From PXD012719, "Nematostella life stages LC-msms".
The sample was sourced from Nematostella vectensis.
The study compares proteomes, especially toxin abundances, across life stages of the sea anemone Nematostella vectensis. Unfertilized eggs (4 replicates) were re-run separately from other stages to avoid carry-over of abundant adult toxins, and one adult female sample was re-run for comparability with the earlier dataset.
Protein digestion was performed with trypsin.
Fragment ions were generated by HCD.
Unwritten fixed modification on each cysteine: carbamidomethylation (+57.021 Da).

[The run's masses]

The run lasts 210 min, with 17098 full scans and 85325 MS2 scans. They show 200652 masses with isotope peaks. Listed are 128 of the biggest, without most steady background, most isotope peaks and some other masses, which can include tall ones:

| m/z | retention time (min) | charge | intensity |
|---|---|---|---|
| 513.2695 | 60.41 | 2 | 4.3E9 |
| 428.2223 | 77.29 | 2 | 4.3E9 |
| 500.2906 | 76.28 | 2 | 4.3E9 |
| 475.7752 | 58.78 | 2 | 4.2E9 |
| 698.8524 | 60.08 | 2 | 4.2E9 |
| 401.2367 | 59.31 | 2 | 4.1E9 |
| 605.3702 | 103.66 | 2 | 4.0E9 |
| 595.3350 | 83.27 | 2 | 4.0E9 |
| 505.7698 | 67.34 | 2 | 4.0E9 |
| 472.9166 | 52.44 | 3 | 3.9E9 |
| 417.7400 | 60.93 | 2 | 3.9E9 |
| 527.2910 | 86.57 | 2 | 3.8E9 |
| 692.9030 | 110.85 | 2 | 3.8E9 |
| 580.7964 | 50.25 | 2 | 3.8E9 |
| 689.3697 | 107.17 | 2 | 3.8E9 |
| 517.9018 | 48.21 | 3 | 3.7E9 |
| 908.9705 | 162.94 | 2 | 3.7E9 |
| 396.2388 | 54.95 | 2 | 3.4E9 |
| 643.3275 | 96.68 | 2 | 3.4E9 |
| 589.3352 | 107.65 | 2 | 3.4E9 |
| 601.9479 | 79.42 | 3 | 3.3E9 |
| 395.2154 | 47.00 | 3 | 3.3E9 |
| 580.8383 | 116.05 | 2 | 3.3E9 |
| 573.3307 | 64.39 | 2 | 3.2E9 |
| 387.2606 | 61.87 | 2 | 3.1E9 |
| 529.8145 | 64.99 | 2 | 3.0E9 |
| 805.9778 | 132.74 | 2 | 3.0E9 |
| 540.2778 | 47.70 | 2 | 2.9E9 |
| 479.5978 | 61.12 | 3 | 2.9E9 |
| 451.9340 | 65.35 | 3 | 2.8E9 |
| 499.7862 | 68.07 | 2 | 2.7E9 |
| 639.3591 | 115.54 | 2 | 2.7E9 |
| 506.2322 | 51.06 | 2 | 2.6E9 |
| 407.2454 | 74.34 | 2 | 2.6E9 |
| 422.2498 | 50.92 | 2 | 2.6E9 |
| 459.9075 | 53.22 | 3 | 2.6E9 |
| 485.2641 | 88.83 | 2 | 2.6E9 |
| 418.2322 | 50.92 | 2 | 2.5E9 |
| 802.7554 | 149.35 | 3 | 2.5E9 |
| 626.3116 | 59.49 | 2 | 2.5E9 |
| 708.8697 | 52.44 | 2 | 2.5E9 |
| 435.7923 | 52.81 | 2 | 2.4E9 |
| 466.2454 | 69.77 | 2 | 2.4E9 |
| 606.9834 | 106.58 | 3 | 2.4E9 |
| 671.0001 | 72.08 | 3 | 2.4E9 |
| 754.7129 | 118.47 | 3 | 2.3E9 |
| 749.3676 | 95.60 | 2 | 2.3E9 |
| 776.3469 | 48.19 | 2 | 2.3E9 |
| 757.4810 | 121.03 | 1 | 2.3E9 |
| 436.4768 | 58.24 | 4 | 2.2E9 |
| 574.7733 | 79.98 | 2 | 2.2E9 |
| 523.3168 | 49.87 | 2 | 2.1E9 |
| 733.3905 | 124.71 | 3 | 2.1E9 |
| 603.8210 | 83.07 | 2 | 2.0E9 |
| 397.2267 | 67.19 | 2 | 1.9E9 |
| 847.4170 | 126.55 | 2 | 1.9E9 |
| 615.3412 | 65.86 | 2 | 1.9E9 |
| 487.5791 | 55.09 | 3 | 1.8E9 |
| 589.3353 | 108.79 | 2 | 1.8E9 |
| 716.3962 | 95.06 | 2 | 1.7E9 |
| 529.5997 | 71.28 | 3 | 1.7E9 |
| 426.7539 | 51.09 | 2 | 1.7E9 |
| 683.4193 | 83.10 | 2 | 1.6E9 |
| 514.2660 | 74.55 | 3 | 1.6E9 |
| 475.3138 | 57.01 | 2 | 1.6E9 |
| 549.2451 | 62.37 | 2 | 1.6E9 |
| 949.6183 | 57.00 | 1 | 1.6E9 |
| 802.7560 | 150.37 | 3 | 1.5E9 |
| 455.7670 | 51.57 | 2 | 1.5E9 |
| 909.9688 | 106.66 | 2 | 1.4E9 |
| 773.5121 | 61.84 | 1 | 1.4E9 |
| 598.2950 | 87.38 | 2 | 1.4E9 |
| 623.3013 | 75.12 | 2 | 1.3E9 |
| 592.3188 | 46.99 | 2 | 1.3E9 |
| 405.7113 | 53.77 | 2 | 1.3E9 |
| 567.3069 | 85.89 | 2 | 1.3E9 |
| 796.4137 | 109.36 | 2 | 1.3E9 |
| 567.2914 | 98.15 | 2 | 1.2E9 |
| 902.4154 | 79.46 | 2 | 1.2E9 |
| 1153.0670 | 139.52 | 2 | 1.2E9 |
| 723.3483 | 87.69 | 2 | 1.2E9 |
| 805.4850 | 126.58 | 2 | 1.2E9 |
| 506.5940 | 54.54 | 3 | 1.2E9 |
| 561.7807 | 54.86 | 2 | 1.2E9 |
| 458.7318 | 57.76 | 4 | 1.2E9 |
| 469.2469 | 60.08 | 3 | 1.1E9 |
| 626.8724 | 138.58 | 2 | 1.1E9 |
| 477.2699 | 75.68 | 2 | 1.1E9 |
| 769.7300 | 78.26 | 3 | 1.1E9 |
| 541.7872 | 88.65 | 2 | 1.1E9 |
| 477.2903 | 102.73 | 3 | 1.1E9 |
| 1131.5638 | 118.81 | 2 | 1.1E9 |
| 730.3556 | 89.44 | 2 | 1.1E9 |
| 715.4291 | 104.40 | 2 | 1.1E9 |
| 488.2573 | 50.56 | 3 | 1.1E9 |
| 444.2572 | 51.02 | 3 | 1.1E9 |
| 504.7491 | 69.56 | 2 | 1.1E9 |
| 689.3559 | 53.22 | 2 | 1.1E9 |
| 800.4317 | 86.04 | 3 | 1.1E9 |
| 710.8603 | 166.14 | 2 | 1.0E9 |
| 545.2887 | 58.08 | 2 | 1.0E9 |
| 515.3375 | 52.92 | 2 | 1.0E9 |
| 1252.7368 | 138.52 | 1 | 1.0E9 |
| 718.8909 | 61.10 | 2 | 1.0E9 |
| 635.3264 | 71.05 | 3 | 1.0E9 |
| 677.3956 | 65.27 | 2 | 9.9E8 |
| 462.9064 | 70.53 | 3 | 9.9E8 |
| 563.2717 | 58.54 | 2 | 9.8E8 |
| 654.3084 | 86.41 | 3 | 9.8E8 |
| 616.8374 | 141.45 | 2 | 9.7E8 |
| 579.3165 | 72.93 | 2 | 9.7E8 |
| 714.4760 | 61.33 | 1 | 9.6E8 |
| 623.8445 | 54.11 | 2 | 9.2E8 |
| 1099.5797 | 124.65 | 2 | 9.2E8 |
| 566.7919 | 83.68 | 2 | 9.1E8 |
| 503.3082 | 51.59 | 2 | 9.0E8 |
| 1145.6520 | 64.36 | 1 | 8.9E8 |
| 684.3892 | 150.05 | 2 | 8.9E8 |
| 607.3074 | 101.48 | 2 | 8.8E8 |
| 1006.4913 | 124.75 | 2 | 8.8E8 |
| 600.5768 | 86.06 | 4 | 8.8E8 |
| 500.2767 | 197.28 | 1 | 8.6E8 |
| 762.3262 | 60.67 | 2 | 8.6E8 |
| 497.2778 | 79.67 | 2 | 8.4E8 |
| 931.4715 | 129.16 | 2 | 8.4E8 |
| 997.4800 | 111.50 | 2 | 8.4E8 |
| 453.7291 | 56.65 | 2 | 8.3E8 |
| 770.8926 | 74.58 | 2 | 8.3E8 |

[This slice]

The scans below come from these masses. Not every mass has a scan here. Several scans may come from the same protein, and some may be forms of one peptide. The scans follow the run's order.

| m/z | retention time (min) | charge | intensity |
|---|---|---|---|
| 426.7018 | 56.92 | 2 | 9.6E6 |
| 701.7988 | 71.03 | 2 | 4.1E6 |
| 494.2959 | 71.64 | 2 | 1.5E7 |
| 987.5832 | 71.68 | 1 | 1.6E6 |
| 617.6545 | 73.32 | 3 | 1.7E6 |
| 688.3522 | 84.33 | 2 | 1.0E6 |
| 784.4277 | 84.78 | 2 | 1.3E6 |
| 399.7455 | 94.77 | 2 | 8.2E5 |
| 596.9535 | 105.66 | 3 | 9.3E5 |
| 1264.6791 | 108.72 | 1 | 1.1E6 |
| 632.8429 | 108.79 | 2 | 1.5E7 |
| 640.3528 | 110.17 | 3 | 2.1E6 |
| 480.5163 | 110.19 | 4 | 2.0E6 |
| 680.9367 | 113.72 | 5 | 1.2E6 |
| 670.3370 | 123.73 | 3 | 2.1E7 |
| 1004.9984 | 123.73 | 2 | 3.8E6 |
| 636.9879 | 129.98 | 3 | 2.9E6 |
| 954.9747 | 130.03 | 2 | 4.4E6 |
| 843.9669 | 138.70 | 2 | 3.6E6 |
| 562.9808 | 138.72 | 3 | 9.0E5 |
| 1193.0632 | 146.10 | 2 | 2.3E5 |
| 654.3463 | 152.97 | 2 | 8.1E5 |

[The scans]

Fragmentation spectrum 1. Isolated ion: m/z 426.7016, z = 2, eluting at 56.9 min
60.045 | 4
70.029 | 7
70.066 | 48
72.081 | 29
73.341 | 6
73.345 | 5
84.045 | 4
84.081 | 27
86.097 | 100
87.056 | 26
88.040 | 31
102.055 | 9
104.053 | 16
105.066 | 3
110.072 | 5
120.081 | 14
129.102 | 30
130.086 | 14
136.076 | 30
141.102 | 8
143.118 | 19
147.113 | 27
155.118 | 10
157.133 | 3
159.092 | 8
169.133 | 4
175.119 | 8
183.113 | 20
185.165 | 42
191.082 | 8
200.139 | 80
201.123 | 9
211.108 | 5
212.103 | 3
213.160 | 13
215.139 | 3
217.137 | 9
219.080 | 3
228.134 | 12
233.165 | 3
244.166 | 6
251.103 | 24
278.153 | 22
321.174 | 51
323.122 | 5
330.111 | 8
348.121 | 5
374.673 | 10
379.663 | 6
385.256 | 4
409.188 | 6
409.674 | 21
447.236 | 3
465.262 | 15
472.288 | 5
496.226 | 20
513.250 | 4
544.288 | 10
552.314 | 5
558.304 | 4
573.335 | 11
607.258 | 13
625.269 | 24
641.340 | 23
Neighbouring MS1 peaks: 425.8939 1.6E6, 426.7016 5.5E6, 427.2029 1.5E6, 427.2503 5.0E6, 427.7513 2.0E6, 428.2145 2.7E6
Annotated peaks: imm S (60.045); imm E-H2O (84.045); imm K-NH3 (84.081); imm L/I (86.097); a1 (87.056); imm E (102.055); imm M (104.053); y1-H2O (129.102); y1-NH3 (130.086); y1 (147.113); a2 (200.139); b2-NH3 (211.108); b2 (228.134); y2 (278.153); internal ESM-H2O (330.111); internal ESM (348.121); y4 (496.226); y5-H2O (607.258); y5 (625.269)
Best candidate: NLESMMK
Probability: 99%
Close rivals: none

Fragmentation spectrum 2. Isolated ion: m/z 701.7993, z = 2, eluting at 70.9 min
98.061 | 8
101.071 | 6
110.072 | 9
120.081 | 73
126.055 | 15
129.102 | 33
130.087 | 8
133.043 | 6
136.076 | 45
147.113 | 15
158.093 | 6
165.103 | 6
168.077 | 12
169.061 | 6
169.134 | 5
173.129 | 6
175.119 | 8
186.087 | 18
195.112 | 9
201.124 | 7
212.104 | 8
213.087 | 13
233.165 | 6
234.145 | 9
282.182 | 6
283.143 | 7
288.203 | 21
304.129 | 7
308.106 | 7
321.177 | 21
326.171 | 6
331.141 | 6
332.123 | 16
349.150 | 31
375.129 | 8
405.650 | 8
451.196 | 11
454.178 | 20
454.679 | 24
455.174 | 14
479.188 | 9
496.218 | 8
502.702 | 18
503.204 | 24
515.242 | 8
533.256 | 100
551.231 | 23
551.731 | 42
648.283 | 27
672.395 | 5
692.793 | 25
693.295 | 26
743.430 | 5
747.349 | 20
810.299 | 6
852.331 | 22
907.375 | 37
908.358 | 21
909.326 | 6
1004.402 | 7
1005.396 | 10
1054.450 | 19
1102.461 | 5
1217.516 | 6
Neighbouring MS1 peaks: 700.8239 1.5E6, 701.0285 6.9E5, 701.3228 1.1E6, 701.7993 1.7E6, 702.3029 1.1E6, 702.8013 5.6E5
Annotated peaks: a1 (101.071); imm F (120.081); y1-H2O (129.102); y1-NH3 (130.087); imm C(cam) (133.043); imm Y (136.076); y1 (147.113); a2 (158.093); b2-H2O (168.077); b2-NH3 (169.061); b2 (186.087); internal DP (213.087); y2 (234.145); internal FC (308.106); y3 (321.177); b3-H2O (331.141); b3-NH3 (332.123); b3 (349.150); b4-NH3 (479.188); b4 (496.218); y5-H2O (515.242); y5 (533.256); y6 (648.283); prec-H2O++ (692.793); prec-H2O++ isotope (693.295); y7 (747.349); b7-H2O (852.331); y8 (907.375); y9 (1054.450); y10 (1217.516)
Best candidate: QGYFCVDPDSSK
Probability: 99%
Close rivals: none

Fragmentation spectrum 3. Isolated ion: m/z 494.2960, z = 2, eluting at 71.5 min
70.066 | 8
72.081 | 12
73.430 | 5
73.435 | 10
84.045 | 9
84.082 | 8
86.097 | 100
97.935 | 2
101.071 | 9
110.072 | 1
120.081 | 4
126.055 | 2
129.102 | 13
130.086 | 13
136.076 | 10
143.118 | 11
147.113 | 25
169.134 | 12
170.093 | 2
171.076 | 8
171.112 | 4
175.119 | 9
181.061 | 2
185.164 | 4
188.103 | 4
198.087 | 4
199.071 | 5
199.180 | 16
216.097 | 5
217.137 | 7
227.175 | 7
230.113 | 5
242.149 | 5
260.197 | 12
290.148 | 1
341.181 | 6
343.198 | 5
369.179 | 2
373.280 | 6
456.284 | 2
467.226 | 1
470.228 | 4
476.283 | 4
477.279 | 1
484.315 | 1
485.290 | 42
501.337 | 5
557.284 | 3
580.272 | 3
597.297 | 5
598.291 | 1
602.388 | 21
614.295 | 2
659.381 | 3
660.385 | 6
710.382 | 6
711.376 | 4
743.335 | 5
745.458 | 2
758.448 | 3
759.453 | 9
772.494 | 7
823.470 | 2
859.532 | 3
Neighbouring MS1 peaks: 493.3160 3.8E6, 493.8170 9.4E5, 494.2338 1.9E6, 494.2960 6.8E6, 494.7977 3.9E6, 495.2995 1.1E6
Annotated peaks: imm Q-NH3 (84.045); imm K-NH3 (84.082); imm L/I (86.097); a1 (101.071); y1-H2O (129.102); y1-NH3 (130.086); internal GL-CO (143.118); y1 (147.113); internal GL (171.112); a2 (188.103); b2-H2O (198.087); b2-NH3 (199.071); internal LL-CO (199.180); b2 (216.097); internal LL (227.175); internal TQ (230.113); internal QL (242.149); y2 (260.197); internal LTQ (343.198); b4-NH3 (369.179); y3 (373.280); internal LTQL (456.284); b5-NH3 (470.228); y4-NH3 (484.315); prec-H2O++ (485.290); y4 (501.337); b6-H2O (597.297); b6-NH3 (598.291); y5 (602.388); b7-H2O (710.382); b7-NH3 (711.376); y7 (772.494); b8-H2O (823.470); y8 (859.532)
Best candidate: QSGLTQLLK
Probability: 99%
Close rivals: none

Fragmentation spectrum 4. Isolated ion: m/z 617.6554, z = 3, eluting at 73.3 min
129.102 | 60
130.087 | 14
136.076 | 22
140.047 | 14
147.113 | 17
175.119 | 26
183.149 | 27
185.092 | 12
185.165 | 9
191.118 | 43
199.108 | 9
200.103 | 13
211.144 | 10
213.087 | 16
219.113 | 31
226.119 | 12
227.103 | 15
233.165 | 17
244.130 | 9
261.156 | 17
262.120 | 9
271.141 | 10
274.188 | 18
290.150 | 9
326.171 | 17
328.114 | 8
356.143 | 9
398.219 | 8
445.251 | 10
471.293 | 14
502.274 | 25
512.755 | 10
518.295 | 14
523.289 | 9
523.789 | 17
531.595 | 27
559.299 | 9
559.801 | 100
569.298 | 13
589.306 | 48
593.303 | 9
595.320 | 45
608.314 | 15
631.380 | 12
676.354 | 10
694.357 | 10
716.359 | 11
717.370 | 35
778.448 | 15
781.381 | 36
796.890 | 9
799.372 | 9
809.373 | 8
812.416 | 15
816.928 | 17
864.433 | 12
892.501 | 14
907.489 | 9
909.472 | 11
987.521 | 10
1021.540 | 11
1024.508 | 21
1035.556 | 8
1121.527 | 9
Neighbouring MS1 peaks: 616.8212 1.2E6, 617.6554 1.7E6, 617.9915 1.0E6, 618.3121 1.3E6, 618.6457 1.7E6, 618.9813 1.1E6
Annotated peaks: y1 (175.119); a2 (191.118); internal GAA (200.103); b2 (219.113); internal AQA (271.141); b3 (290.150); y4 (445.251); y5 (502.274); y6 (589.306); y7 (717.370); y15++ (816.928); y8 (864.433); b9 (987.521); y10 (1121.527)
Best candidate: AFAQALKQEFQSGAAQR
Probability: 99%
Close rivals: none

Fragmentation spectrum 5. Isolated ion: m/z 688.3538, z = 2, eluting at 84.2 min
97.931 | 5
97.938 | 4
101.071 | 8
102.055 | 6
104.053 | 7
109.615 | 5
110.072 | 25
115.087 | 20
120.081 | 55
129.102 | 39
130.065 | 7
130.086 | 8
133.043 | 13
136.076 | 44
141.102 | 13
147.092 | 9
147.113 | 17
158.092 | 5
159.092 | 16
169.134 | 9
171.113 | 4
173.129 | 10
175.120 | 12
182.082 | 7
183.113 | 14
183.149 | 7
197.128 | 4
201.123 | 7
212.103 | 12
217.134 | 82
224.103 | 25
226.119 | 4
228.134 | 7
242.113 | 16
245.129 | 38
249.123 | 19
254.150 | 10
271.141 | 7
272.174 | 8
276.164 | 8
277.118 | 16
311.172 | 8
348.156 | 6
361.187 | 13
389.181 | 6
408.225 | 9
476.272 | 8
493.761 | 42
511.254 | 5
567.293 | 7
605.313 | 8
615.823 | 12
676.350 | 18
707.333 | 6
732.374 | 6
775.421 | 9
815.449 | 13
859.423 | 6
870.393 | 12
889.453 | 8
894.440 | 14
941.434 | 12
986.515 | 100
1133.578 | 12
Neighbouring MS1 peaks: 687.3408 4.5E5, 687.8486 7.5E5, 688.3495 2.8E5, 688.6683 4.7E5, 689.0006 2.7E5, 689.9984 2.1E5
Annotated peaks: imm E (102.055); imm F (120.081); y1-H2O (129.102); y1-NH3 (130.086); y1 (147.113); b3-H2O (224.103); b3 (242.113); internal PNV (311.172); a4 (361.187); b4 (389.181); y4 (476.272); y9++ (493.761); internal PNVAE (511.254); y10++ (567.293); y5 (605.313); y11++ (615.823); y6 (676.350); y7 (775.421); y8 (889.453); y9 (986.515); y10 (1133.578)
Best candidate: GSPFPNVAESIEK with an M+1 precursor
Probability: 99%
Close rivals: none

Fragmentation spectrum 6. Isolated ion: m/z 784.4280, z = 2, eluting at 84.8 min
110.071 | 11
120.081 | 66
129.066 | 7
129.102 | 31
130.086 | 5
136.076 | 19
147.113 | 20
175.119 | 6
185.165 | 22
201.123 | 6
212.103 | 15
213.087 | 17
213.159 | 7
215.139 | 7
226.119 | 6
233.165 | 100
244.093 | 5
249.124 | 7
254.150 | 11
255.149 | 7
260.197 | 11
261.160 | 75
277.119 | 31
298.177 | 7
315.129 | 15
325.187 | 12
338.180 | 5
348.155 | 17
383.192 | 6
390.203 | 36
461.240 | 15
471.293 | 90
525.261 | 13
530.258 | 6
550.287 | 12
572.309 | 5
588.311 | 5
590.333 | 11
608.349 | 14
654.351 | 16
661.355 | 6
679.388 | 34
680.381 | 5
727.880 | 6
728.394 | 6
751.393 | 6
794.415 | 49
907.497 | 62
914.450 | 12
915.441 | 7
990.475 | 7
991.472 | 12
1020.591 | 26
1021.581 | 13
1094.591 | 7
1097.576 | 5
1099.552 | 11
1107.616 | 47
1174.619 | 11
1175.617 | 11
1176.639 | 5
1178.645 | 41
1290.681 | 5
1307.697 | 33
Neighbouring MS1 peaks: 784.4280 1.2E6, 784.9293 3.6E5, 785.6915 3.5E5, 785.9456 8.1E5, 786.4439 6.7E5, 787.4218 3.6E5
Annotated peaks: imm H (110.071); imm F (120.081); y1-H2O (129.102); y1-NH3 (130.086); y1 (147.113); internal SL (201.123); internal PN (212.103); a2 (233.165); internal FE-CO (249.124); y2 (260.197); b2 (261.160); internal FE (277.119); internal PNL (325.187); internal FEA (348.155); b3 (390.203); b4 (461.240); y4 (471.293); b5-H2O (530.258); y5 (608.349); y12++ (654.351); b6 (661.355); y6 (679.388); y13++ (727.880); y7 (794.415); y8 (907.497); y9 (1020.591); y10 (1107.616); y11 (1178.645); y12-NH3 (1290.681); y12 (1307.697)
Best candidate: IFEASLLDAHPNLK
Probability: 75%
Close rivals: none

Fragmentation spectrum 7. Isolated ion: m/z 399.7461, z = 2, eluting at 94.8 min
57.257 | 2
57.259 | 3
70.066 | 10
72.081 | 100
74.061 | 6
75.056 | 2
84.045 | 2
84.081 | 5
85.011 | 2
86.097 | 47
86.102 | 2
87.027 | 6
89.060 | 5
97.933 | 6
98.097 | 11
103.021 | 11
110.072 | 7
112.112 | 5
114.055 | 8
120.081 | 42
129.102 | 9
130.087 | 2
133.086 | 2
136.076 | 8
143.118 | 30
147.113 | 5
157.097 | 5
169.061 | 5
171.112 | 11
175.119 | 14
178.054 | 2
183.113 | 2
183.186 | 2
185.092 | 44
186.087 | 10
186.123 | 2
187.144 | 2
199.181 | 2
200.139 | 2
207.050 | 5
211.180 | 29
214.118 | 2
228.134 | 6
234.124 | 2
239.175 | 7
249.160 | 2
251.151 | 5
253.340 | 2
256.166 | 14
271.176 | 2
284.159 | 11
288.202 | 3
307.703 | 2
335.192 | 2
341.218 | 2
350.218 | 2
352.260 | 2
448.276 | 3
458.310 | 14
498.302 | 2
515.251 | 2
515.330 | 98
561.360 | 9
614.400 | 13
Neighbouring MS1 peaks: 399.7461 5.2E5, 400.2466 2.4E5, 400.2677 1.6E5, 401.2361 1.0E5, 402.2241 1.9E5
Annotated peaks: imm V (72.081); imm L/I (86.097); b1 (114.055); internal AV-CO (143.118); a2 (157.097); internal AV (171.112); y1 (175.119); b2 (185.092); internal VGG (214.118); internal AVG (228.134); a3 (256.166); y2-NH3 (271.176); b3 (284.159); y2 (288.202); y6++ (307.703); internal GGLL (341.218); y4 (458.310); y5-NH3 (498.302); y5 (515.330); y6 (614.400)
Best candidate: [Acetyl]-AAVGGLLR
Probability: 99%
Close rivals: none

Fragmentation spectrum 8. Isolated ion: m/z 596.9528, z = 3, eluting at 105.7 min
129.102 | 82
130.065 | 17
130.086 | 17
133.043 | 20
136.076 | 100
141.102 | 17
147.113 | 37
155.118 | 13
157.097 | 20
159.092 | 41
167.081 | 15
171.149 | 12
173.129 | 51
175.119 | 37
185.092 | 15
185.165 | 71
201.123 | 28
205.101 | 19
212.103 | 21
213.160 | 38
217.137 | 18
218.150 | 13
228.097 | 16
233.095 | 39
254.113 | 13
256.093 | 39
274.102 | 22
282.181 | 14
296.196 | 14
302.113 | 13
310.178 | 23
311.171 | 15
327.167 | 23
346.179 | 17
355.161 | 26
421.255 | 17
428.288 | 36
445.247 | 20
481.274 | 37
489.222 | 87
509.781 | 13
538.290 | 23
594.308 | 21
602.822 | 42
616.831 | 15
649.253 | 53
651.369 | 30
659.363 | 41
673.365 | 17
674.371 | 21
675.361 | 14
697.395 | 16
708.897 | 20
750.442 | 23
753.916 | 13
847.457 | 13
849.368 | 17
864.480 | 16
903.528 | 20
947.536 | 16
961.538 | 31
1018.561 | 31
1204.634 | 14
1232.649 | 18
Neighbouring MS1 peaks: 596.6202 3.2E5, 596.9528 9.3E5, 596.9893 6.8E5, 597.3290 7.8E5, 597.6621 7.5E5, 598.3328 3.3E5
Annotated peaks: imm C(cam) (133.043); imm Y (136.076); y1 (175.119); b3-H2O (282.181); y4 (489.222); y5 (649.253); y7 (849.368)
Best candidate: VSIALYYESLCPGCR with an M+1 precursor
Probability: 80%
Close rivals: none

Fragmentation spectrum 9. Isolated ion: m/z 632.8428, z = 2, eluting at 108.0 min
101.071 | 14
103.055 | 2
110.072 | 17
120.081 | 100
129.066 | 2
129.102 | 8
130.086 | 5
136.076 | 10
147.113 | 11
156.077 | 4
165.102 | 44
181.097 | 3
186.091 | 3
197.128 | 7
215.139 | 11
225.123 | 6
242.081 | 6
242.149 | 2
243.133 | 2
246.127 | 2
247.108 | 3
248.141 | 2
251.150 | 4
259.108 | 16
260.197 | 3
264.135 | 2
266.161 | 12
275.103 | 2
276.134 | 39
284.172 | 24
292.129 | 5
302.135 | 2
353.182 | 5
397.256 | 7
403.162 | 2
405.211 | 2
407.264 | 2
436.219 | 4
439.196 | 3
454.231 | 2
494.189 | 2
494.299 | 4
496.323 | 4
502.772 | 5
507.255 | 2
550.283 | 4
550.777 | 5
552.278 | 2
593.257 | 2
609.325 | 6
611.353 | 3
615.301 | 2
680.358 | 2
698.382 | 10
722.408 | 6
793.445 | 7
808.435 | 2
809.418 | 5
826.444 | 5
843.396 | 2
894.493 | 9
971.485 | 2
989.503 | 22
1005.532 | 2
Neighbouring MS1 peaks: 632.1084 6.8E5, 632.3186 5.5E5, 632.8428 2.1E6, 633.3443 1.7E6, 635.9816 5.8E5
Annotated peaks: imm Q (101.071); imm F (120.081); y1-H2O (129.102); y1-NH3 (130.086); y1 (147.113); a2 (215.139); b2-H2O (225.123); b2 (243.133); y2 (260.197); b3-H2O (353.182); y3 (407.264); b4-H2O (454.231); y4 (494.299); y9-H2O++ (502.772); y5 (609.325); y6 (722.408); y7 (793.445); y8 (894.493); y9-NH3 (1005.532)
Best candidate: ELQTALDSFLK
Probability: 99%
Close rivals: none

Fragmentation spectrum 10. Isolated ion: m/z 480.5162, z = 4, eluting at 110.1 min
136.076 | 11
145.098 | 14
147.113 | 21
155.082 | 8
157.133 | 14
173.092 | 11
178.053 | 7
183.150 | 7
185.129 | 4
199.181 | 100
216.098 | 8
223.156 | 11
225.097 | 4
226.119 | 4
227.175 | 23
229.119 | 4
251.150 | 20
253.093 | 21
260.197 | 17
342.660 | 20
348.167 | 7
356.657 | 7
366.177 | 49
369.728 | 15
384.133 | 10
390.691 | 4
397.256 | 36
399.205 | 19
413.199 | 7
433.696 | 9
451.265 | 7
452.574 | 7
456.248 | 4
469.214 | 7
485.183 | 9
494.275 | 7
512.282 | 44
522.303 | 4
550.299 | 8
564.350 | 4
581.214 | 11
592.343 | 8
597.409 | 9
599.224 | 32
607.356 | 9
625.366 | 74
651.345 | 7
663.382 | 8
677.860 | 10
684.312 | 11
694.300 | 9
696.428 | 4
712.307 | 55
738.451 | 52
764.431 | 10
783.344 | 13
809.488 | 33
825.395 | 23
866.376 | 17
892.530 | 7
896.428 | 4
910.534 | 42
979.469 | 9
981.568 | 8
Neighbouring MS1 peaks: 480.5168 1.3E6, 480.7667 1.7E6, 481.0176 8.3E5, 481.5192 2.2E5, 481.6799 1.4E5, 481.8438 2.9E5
Annotated peaks: internal AT-CO (145.098); y1 (147.113); internal AT-H2O (155.082); internal IA-CO (157.133); internal AT (173.092); internal IA (185.129); a2 (199.181); internal TN (216.098); internal HI-CO (223.156); internal DH-CO (225.097); b2 (227.175); internal ID (229.119); internal HI (251.150); internal DH (253.093); y2 (260.197); internal LDH (366.177); y6++ (369.728); internal DMH (384.133); y3 (397.256); b7++ (413.199); internal DMHT (485.183); y4-H2O (494.275); y4 (512.282); y5-H2O (607.356); y5 (625.366); y6 (738.451); y7 (809.488); b7 (825.395); y8-H2O (892.530); y8 (910.534); y9 (981.568)
Best candidate: LIDMHTNIATALLDHIK
Probability: 99%
Close rivals: none

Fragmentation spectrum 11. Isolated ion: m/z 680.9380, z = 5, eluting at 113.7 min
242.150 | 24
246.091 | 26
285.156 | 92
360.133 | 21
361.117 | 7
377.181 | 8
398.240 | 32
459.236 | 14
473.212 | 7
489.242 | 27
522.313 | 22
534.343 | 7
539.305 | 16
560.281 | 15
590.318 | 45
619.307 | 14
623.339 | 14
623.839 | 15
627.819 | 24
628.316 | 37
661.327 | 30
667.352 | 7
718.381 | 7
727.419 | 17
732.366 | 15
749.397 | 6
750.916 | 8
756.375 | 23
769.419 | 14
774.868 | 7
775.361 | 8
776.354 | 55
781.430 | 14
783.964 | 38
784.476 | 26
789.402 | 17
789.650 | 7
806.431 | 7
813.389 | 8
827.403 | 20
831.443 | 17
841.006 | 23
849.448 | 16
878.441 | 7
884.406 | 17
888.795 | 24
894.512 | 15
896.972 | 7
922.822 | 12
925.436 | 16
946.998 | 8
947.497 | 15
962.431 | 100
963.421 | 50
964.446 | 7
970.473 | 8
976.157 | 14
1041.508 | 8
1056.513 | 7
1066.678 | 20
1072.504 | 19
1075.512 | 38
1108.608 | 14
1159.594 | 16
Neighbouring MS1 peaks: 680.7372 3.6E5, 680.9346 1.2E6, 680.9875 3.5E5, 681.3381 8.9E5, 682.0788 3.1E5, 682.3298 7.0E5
Annotated peaks: b2 (246.091); b3 (361.117); y4 (539.305); y10++ (623.339); y10++ isotope (623.839); y13++ (750.916); y6 (781.430); y14-NH3++ (806.431); y22+++ (888.795); y7 (894.512); y16++ (946.998); y16++ isotope (947.497); b27+++ (1075.512); y9 (1108.608)
Best candidate: NMDLCTPLHHTWTYQALAHDVLELHLNR with an M+2 precursor
Probability: 80%
Close rivals: NMDLCTPLHHTWTYQ[Deamidated]ALAHDVLELHLNR with an M+1 precursor, 10%

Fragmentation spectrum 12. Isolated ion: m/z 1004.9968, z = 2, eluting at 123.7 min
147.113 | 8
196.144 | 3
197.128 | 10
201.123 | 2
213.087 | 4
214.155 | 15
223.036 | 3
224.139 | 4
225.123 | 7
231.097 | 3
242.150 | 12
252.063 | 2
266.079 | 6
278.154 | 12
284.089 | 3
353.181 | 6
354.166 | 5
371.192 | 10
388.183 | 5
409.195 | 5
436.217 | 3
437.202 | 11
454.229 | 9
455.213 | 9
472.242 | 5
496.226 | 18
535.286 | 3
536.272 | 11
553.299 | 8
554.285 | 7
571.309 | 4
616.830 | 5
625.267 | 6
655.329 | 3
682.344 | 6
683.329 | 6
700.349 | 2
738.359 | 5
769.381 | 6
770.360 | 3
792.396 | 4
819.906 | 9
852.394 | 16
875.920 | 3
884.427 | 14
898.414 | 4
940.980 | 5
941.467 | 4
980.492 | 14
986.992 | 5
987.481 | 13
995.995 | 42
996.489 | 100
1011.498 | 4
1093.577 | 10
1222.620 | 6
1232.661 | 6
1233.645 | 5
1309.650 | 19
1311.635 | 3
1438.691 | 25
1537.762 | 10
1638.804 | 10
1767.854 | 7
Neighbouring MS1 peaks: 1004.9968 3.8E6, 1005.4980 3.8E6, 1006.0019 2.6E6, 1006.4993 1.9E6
Compared with scan 1, the neutral mass is about 1156.59 Da heavier. Recurring here: that scan's y1, y2, y4 and y5.
Annotated peaks: y1 (147.113); internal TV (201.123); internal ET-H2O (213.087); a2 (214.155); b2-H2O (224.139); b2-NH3 (225.123); internal ET (231.097); b2 (242.150); y2 (278.154); b3-H2O (353.181); b3-NH3 (354.166); b3 (371.192); y3 (409.195); b4-H2O (454.229); b4-NH3 (455.213); b4 (472.242); y4 (496.226); b5-H2O (553.299); b5-NH3 (554.285); b5 (571.309); y5 (625.267); y11++ (655.329); b6-H2O (682.344); b6-NH3 (683.329); b6 (700.349); y6 (738.359); y13++ (769.381); b7-NH3 (770.360); b14-NH3++ (792.396); y14++ (819.906); y7 (852.394); y15-NH3++ (875.920); y15++ (884.427); b8-H2O (898.414); y16++ (940.980); y8 (980.492); prec-H2O++ (995.995); prec-NH3++ (996.489); b9-H2O (1011.498); y9 (1093.577); y10 (1222.620); y11 (1309.650); y12 (1438.691); y13 (1537.762); y14 (1638.804); y15 (1767.854)
Best candidate: QLETVESELKNLESMMK
Probability: 99%
Close rivals: none

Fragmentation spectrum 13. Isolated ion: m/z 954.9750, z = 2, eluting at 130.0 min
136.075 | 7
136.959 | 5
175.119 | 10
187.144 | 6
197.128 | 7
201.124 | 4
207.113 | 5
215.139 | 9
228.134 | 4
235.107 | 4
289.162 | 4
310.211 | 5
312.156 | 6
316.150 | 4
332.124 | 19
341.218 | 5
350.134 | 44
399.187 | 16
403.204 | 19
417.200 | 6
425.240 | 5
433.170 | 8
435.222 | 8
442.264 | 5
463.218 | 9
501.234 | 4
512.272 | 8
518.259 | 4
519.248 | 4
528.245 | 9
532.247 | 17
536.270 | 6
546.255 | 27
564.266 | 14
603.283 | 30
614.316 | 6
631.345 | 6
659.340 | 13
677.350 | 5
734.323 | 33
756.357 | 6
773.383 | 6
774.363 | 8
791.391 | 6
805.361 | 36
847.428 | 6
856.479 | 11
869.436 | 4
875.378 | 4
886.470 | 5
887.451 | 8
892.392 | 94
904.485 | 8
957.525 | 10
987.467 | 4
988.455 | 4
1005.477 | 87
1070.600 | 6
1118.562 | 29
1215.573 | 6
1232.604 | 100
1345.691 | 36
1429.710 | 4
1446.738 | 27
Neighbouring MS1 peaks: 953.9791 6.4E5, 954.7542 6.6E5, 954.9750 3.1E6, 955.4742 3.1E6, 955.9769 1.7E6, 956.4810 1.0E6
Annotated peaks: y1 (175.119); internal LT-CO (187.144); internal LT-H2O (197.128); internal LS (201.124); a2 (207.113); internal LT (215.139); internal IN (228.134); b2 (235.107); y2 (289.162); internal SDL (316.150); b3-H2O (332.124); internal INL (341.218); b3 (350.134); y3 (403.204); internal SDLT (417.200); a4 (435.222); internal LTIN (442.264); b4 (463.218); y4 (532.247); a5 (536.270); b5-H2O (546.255); b5 (564.266); y5 (603.283); b6-H2O (659.340); b6 (677.350); y6 (734.323); b7-H2O (773.383); b7-NH3 (774.363); b7 (791.391); y7 (805.361); b8-H2O (886.470); b8-NH3 (887.451); y8 (892.392); b8 (904.485); y9-H2O (987.467); y9-NH3 (988.455); y9 (1005.477); y10 (1118.562); y11-NH3 (1215.573); y11 (1232.604); y12 (1345.691); y13-NH3 (1429.710); y13 (1446.738)
Best candidate: FSDLTINLLSAMAENNR
Probability: 99%
Close rivals: none

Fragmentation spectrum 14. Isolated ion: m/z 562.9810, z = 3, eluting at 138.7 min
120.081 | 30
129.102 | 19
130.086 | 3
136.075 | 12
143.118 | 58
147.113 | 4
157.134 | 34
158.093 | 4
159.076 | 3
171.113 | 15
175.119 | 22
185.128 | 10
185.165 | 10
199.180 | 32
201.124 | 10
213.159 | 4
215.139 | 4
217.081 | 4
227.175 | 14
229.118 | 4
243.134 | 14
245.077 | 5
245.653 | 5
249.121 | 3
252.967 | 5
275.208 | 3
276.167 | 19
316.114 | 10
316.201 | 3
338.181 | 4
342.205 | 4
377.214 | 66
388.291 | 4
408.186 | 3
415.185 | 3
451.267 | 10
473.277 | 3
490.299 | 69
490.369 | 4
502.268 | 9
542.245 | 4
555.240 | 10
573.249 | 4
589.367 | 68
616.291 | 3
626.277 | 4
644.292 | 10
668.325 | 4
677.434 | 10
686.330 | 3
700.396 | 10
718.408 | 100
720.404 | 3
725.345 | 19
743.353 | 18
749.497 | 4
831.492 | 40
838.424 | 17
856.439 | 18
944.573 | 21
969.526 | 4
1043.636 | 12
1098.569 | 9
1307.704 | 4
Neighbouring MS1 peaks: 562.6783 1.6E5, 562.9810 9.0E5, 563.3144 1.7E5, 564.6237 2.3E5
Annotated peaks: a2 (143.118); y1-NH3 (158.093); internal GT (159.076); b2 (171.113); y1 (175.119); internal VL-CO (185.165); internal LI-CO (199.180); internal EV-CO (201.124); internal VL (213.159); internal LT (215.139); internal TD (217.081); internal LI (227.175); internal EV (229.118); internal IE (243.134); internal DE (245.077); y4++ (245.653); y2 (276.167); internal DEA (316.114); y3 (377.214); internal DEAV (415.185); y4-NH3 (473.277); y4 (490.299); b6-H2O (555.240); b6 (573.249); y5 (589.367); a7 (616.291); b7-H2O (626.277); b7 (644.292); y6-H2O (700.396); y6 (718.408); b8-H2O (725.345); b8 (743.353); y7 (831.492); b9-H2O (838.424); b9 (856.439); y8 (944.573); b10 (969.526); y9 (1043.636); b11 (1098.569)
Best candidate: GLGTDEAVLIEVLTTR
Probability: 99%
Close rivals: none

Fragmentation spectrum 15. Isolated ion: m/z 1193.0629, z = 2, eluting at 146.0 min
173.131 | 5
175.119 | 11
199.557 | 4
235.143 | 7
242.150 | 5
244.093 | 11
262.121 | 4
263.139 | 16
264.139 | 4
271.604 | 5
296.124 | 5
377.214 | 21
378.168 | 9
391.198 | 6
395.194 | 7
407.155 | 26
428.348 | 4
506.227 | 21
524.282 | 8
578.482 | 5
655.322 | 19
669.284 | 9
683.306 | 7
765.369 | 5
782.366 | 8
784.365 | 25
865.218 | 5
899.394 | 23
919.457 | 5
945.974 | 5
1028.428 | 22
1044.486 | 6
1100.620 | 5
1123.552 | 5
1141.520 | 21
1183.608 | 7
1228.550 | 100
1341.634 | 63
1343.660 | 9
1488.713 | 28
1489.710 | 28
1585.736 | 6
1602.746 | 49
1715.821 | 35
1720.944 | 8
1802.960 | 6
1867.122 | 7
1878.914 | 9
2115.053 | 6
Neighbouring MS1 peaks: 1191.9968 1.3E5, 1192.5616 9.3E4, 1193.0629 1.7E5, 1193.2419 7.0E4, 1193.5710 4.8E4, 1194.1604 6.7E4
Annotated peaks: y1 (175.119); a2 (235.143); internal DQ (244.093); b2 (263.139); y3 (377.214); b3 (378.168); internal YLN (391.198); internal YDQ (407.155); b4 (506.227); y4 (524.282); y5 (655.322); b5 (669.284); b6 (782.366); y6 (784.365); y7 (899.394); y8 (1028.428); y9 (1141.520); y10 (1228.550); y11 (1341.634); y12 (1488.713); y12 isotope (1489.710); y13-NH3 (1585.736); y13 (1602.746); y14 (1715.821)
Best candidate: VYDQYLNFISLEDEMFTTR with an M+1 precursor
Probability: 99%
Close rivals: none

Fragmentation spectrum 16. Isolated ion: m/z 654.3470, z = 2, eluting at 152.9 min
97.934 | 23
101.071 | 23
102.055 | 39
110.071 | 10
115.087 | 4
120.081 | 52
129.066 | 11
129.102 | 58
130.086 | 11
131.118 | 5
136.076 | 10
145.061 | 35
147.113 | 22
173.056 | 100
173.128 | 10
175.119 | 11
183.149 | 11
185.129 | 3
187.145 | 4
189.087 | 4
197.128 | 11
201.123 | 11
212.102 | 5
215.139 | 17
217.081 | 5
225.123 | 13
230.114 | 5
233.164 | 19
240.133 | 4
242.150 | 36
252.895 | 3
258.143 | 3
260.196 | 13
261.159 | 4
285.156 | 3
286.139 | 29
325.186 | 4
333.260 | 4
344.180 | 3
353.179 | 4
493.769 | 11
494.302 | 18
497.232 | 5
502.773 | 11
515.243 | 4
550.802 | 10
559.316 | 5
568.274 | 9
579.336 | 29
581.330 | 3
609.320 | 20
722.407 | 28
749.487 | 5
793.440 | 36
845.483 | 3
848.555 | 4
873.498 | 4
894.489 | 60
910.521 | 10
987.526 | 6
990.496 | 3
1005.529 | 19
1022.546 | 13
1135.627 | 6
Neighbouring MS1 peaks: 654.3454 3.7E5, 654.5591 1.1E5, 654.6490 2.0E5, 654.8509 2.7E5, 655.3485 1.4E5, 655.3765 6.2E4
Relative to scan 9, the neutral mass is about 43.01 Da heavier. The peaks in common include that scan's y1, y2, y4, y5, y6, y7 and y8. Shifted by that mass: scan 9's b2 to 286.139.
Annotated peaks: imm Q (101.071); imm E (102.055); imm F (120.081); y1-H2O (129.102); y1-NH3 (130.086); a1 (145.061); y1 (147.113); b1 (173.056); internal AL (185.129); internal QT-H2O (212.102); internal QT (230.114); internal FL-CO (233.164); internal LQ (242.150); a2 (258.143); y2 (260.196); internal FL (261.159); b2 (286.139); y4 (494.302); b4-H2O (497.232); y9-H2O++ (502.773); b4 (515.243); y10-H2O++ (559.316); b5-H2O (568.274); y5 (609.320); y6 (722.407); y7 (793.440); y8 (894.489); y9-NH3 (1005.529); y9 (1022.546); y10 (1135.627)
Best candidate: [Carbamyl]-ELQTALDSFLK
Probability: 90%
Close rivals: none

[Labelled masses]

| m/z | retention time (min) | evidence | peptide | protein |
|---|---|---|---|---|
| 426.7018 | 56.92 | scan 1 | NLESMMK | Oligomycin sensitivity conferral protein (A7RV43) |
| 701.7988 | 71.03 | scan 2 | QGYFCVDPDSSK | Probable glutamine--tRNA ligase (A7S8N2) |
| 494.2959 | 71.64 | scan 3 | QSGLTQLLK | Oligomycin sensitivity conferral protein (A7RV43) |
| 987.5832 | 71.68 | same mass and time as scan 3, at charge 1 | QSGLTQLLK | Oligomycin sensitivity conferral protein (A7RV43) |
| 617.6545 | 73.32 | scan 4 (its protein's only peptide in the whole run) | AFAQALKQEFQSGAAQR | Uncharacterized protein (A7RVL6) (rests on one peptide) |
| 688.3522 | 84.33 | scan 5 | GSPFPNVAESIEK with an M+1 precursor | Sec1 family domain-containing protein 1 (A7SV88) |
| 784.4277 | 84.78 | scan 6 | IFEASLLDAHPNLK (uncertain) | - |
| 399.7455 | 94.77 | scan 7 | [Acetyl]-AAVGGLLR | (3R)-3-hydroxyacyl-CoA dehydrogenase (A7RXH2) |
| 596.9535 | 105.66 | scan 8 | VSIALYYESLCPGCR with an M+1 precursor (uncertain) | Gamma-interferon-inducible lysosomal thiol reductase (A7SMR3), if the peptide is right |
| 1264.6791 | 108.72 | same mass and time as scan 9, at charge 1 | ELQTALDSFLK | Oligomycin sensitivity conferral protein (A7RV43) |
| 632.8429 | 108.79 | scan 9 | ELQTALDSFLK | Oligomycin sensitivity conferral protein (A7RV43) |
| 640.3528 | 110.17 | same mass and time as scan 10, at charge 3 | LIDMHTNIATALLDHIK | Sec1 family domain-containing protein 1 (A7SV88) |
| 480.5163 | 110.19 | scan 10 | LIDMHTNIATALLDHIK | Sec1 family domain-containing protein 1 (A7SV88) |
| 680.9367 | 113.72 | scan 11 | NMDLCTPLHHTWTYQALAHDVLELHLNR with an M+2 precursor (uncertain) | Sec1 family domain-containing protein 1 (A7SV88) |
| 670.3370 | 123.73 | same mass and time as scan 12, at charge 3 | QLETVESELKNLESMMK | Oligomycin sensitivity conferral protein (A7RV43) |
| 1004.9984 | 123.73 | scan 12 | QLETVESELKNLESMMK | Oligomycin sensitivity conferral protein (A7RV43) |
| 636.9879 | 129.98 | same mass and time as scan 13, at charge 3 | FSDLTINLLSAMAENNR | Oligomycin sensitivity conferral protein (A7RV43) |
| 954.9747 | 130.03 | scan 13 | FSDLTINLLSAMAENNR | Oligomycin sensitivity conferral protein (A7RV43) |
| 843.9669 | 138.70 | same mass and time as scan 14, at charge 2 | GLGTDEAVLIEVLTTR | Annexin (A7SW86) |
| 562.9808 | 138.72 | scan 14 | GLGTDEAVLIEVLTTR | Annexin (A7SW86) |
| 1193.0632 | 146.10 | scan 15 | VYDQYLNFISLEDEMFTTR with an M+1 precursor | Sec1 family domain-containing protein 1 (A7SV88) |
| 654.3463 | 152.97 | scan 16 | [Carbamyl]-ELQTALDSFLK | Oligomycin sensitivity conferral protein (A7RV43) |

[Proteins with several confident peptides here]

- Scans 1, 3, 9, 12, 13 and 16: 5 peptides of Oligomycin sensitivity conferral protein (NEMVEDRAFT_v1g94346, A7RV43). These scans cover residues 53-69, 89-97, 101-117 and 156-166 of its 213 residues.
- Scans 5, 10, 11 and 15: 4 peptides of Sec1 family domain-containing protein 1 (NEMVEDRAFT_v1g193946, A7SV88). These scans cover residues 136-154, 253-280, 324-336 and 392-408 of its 640 residues.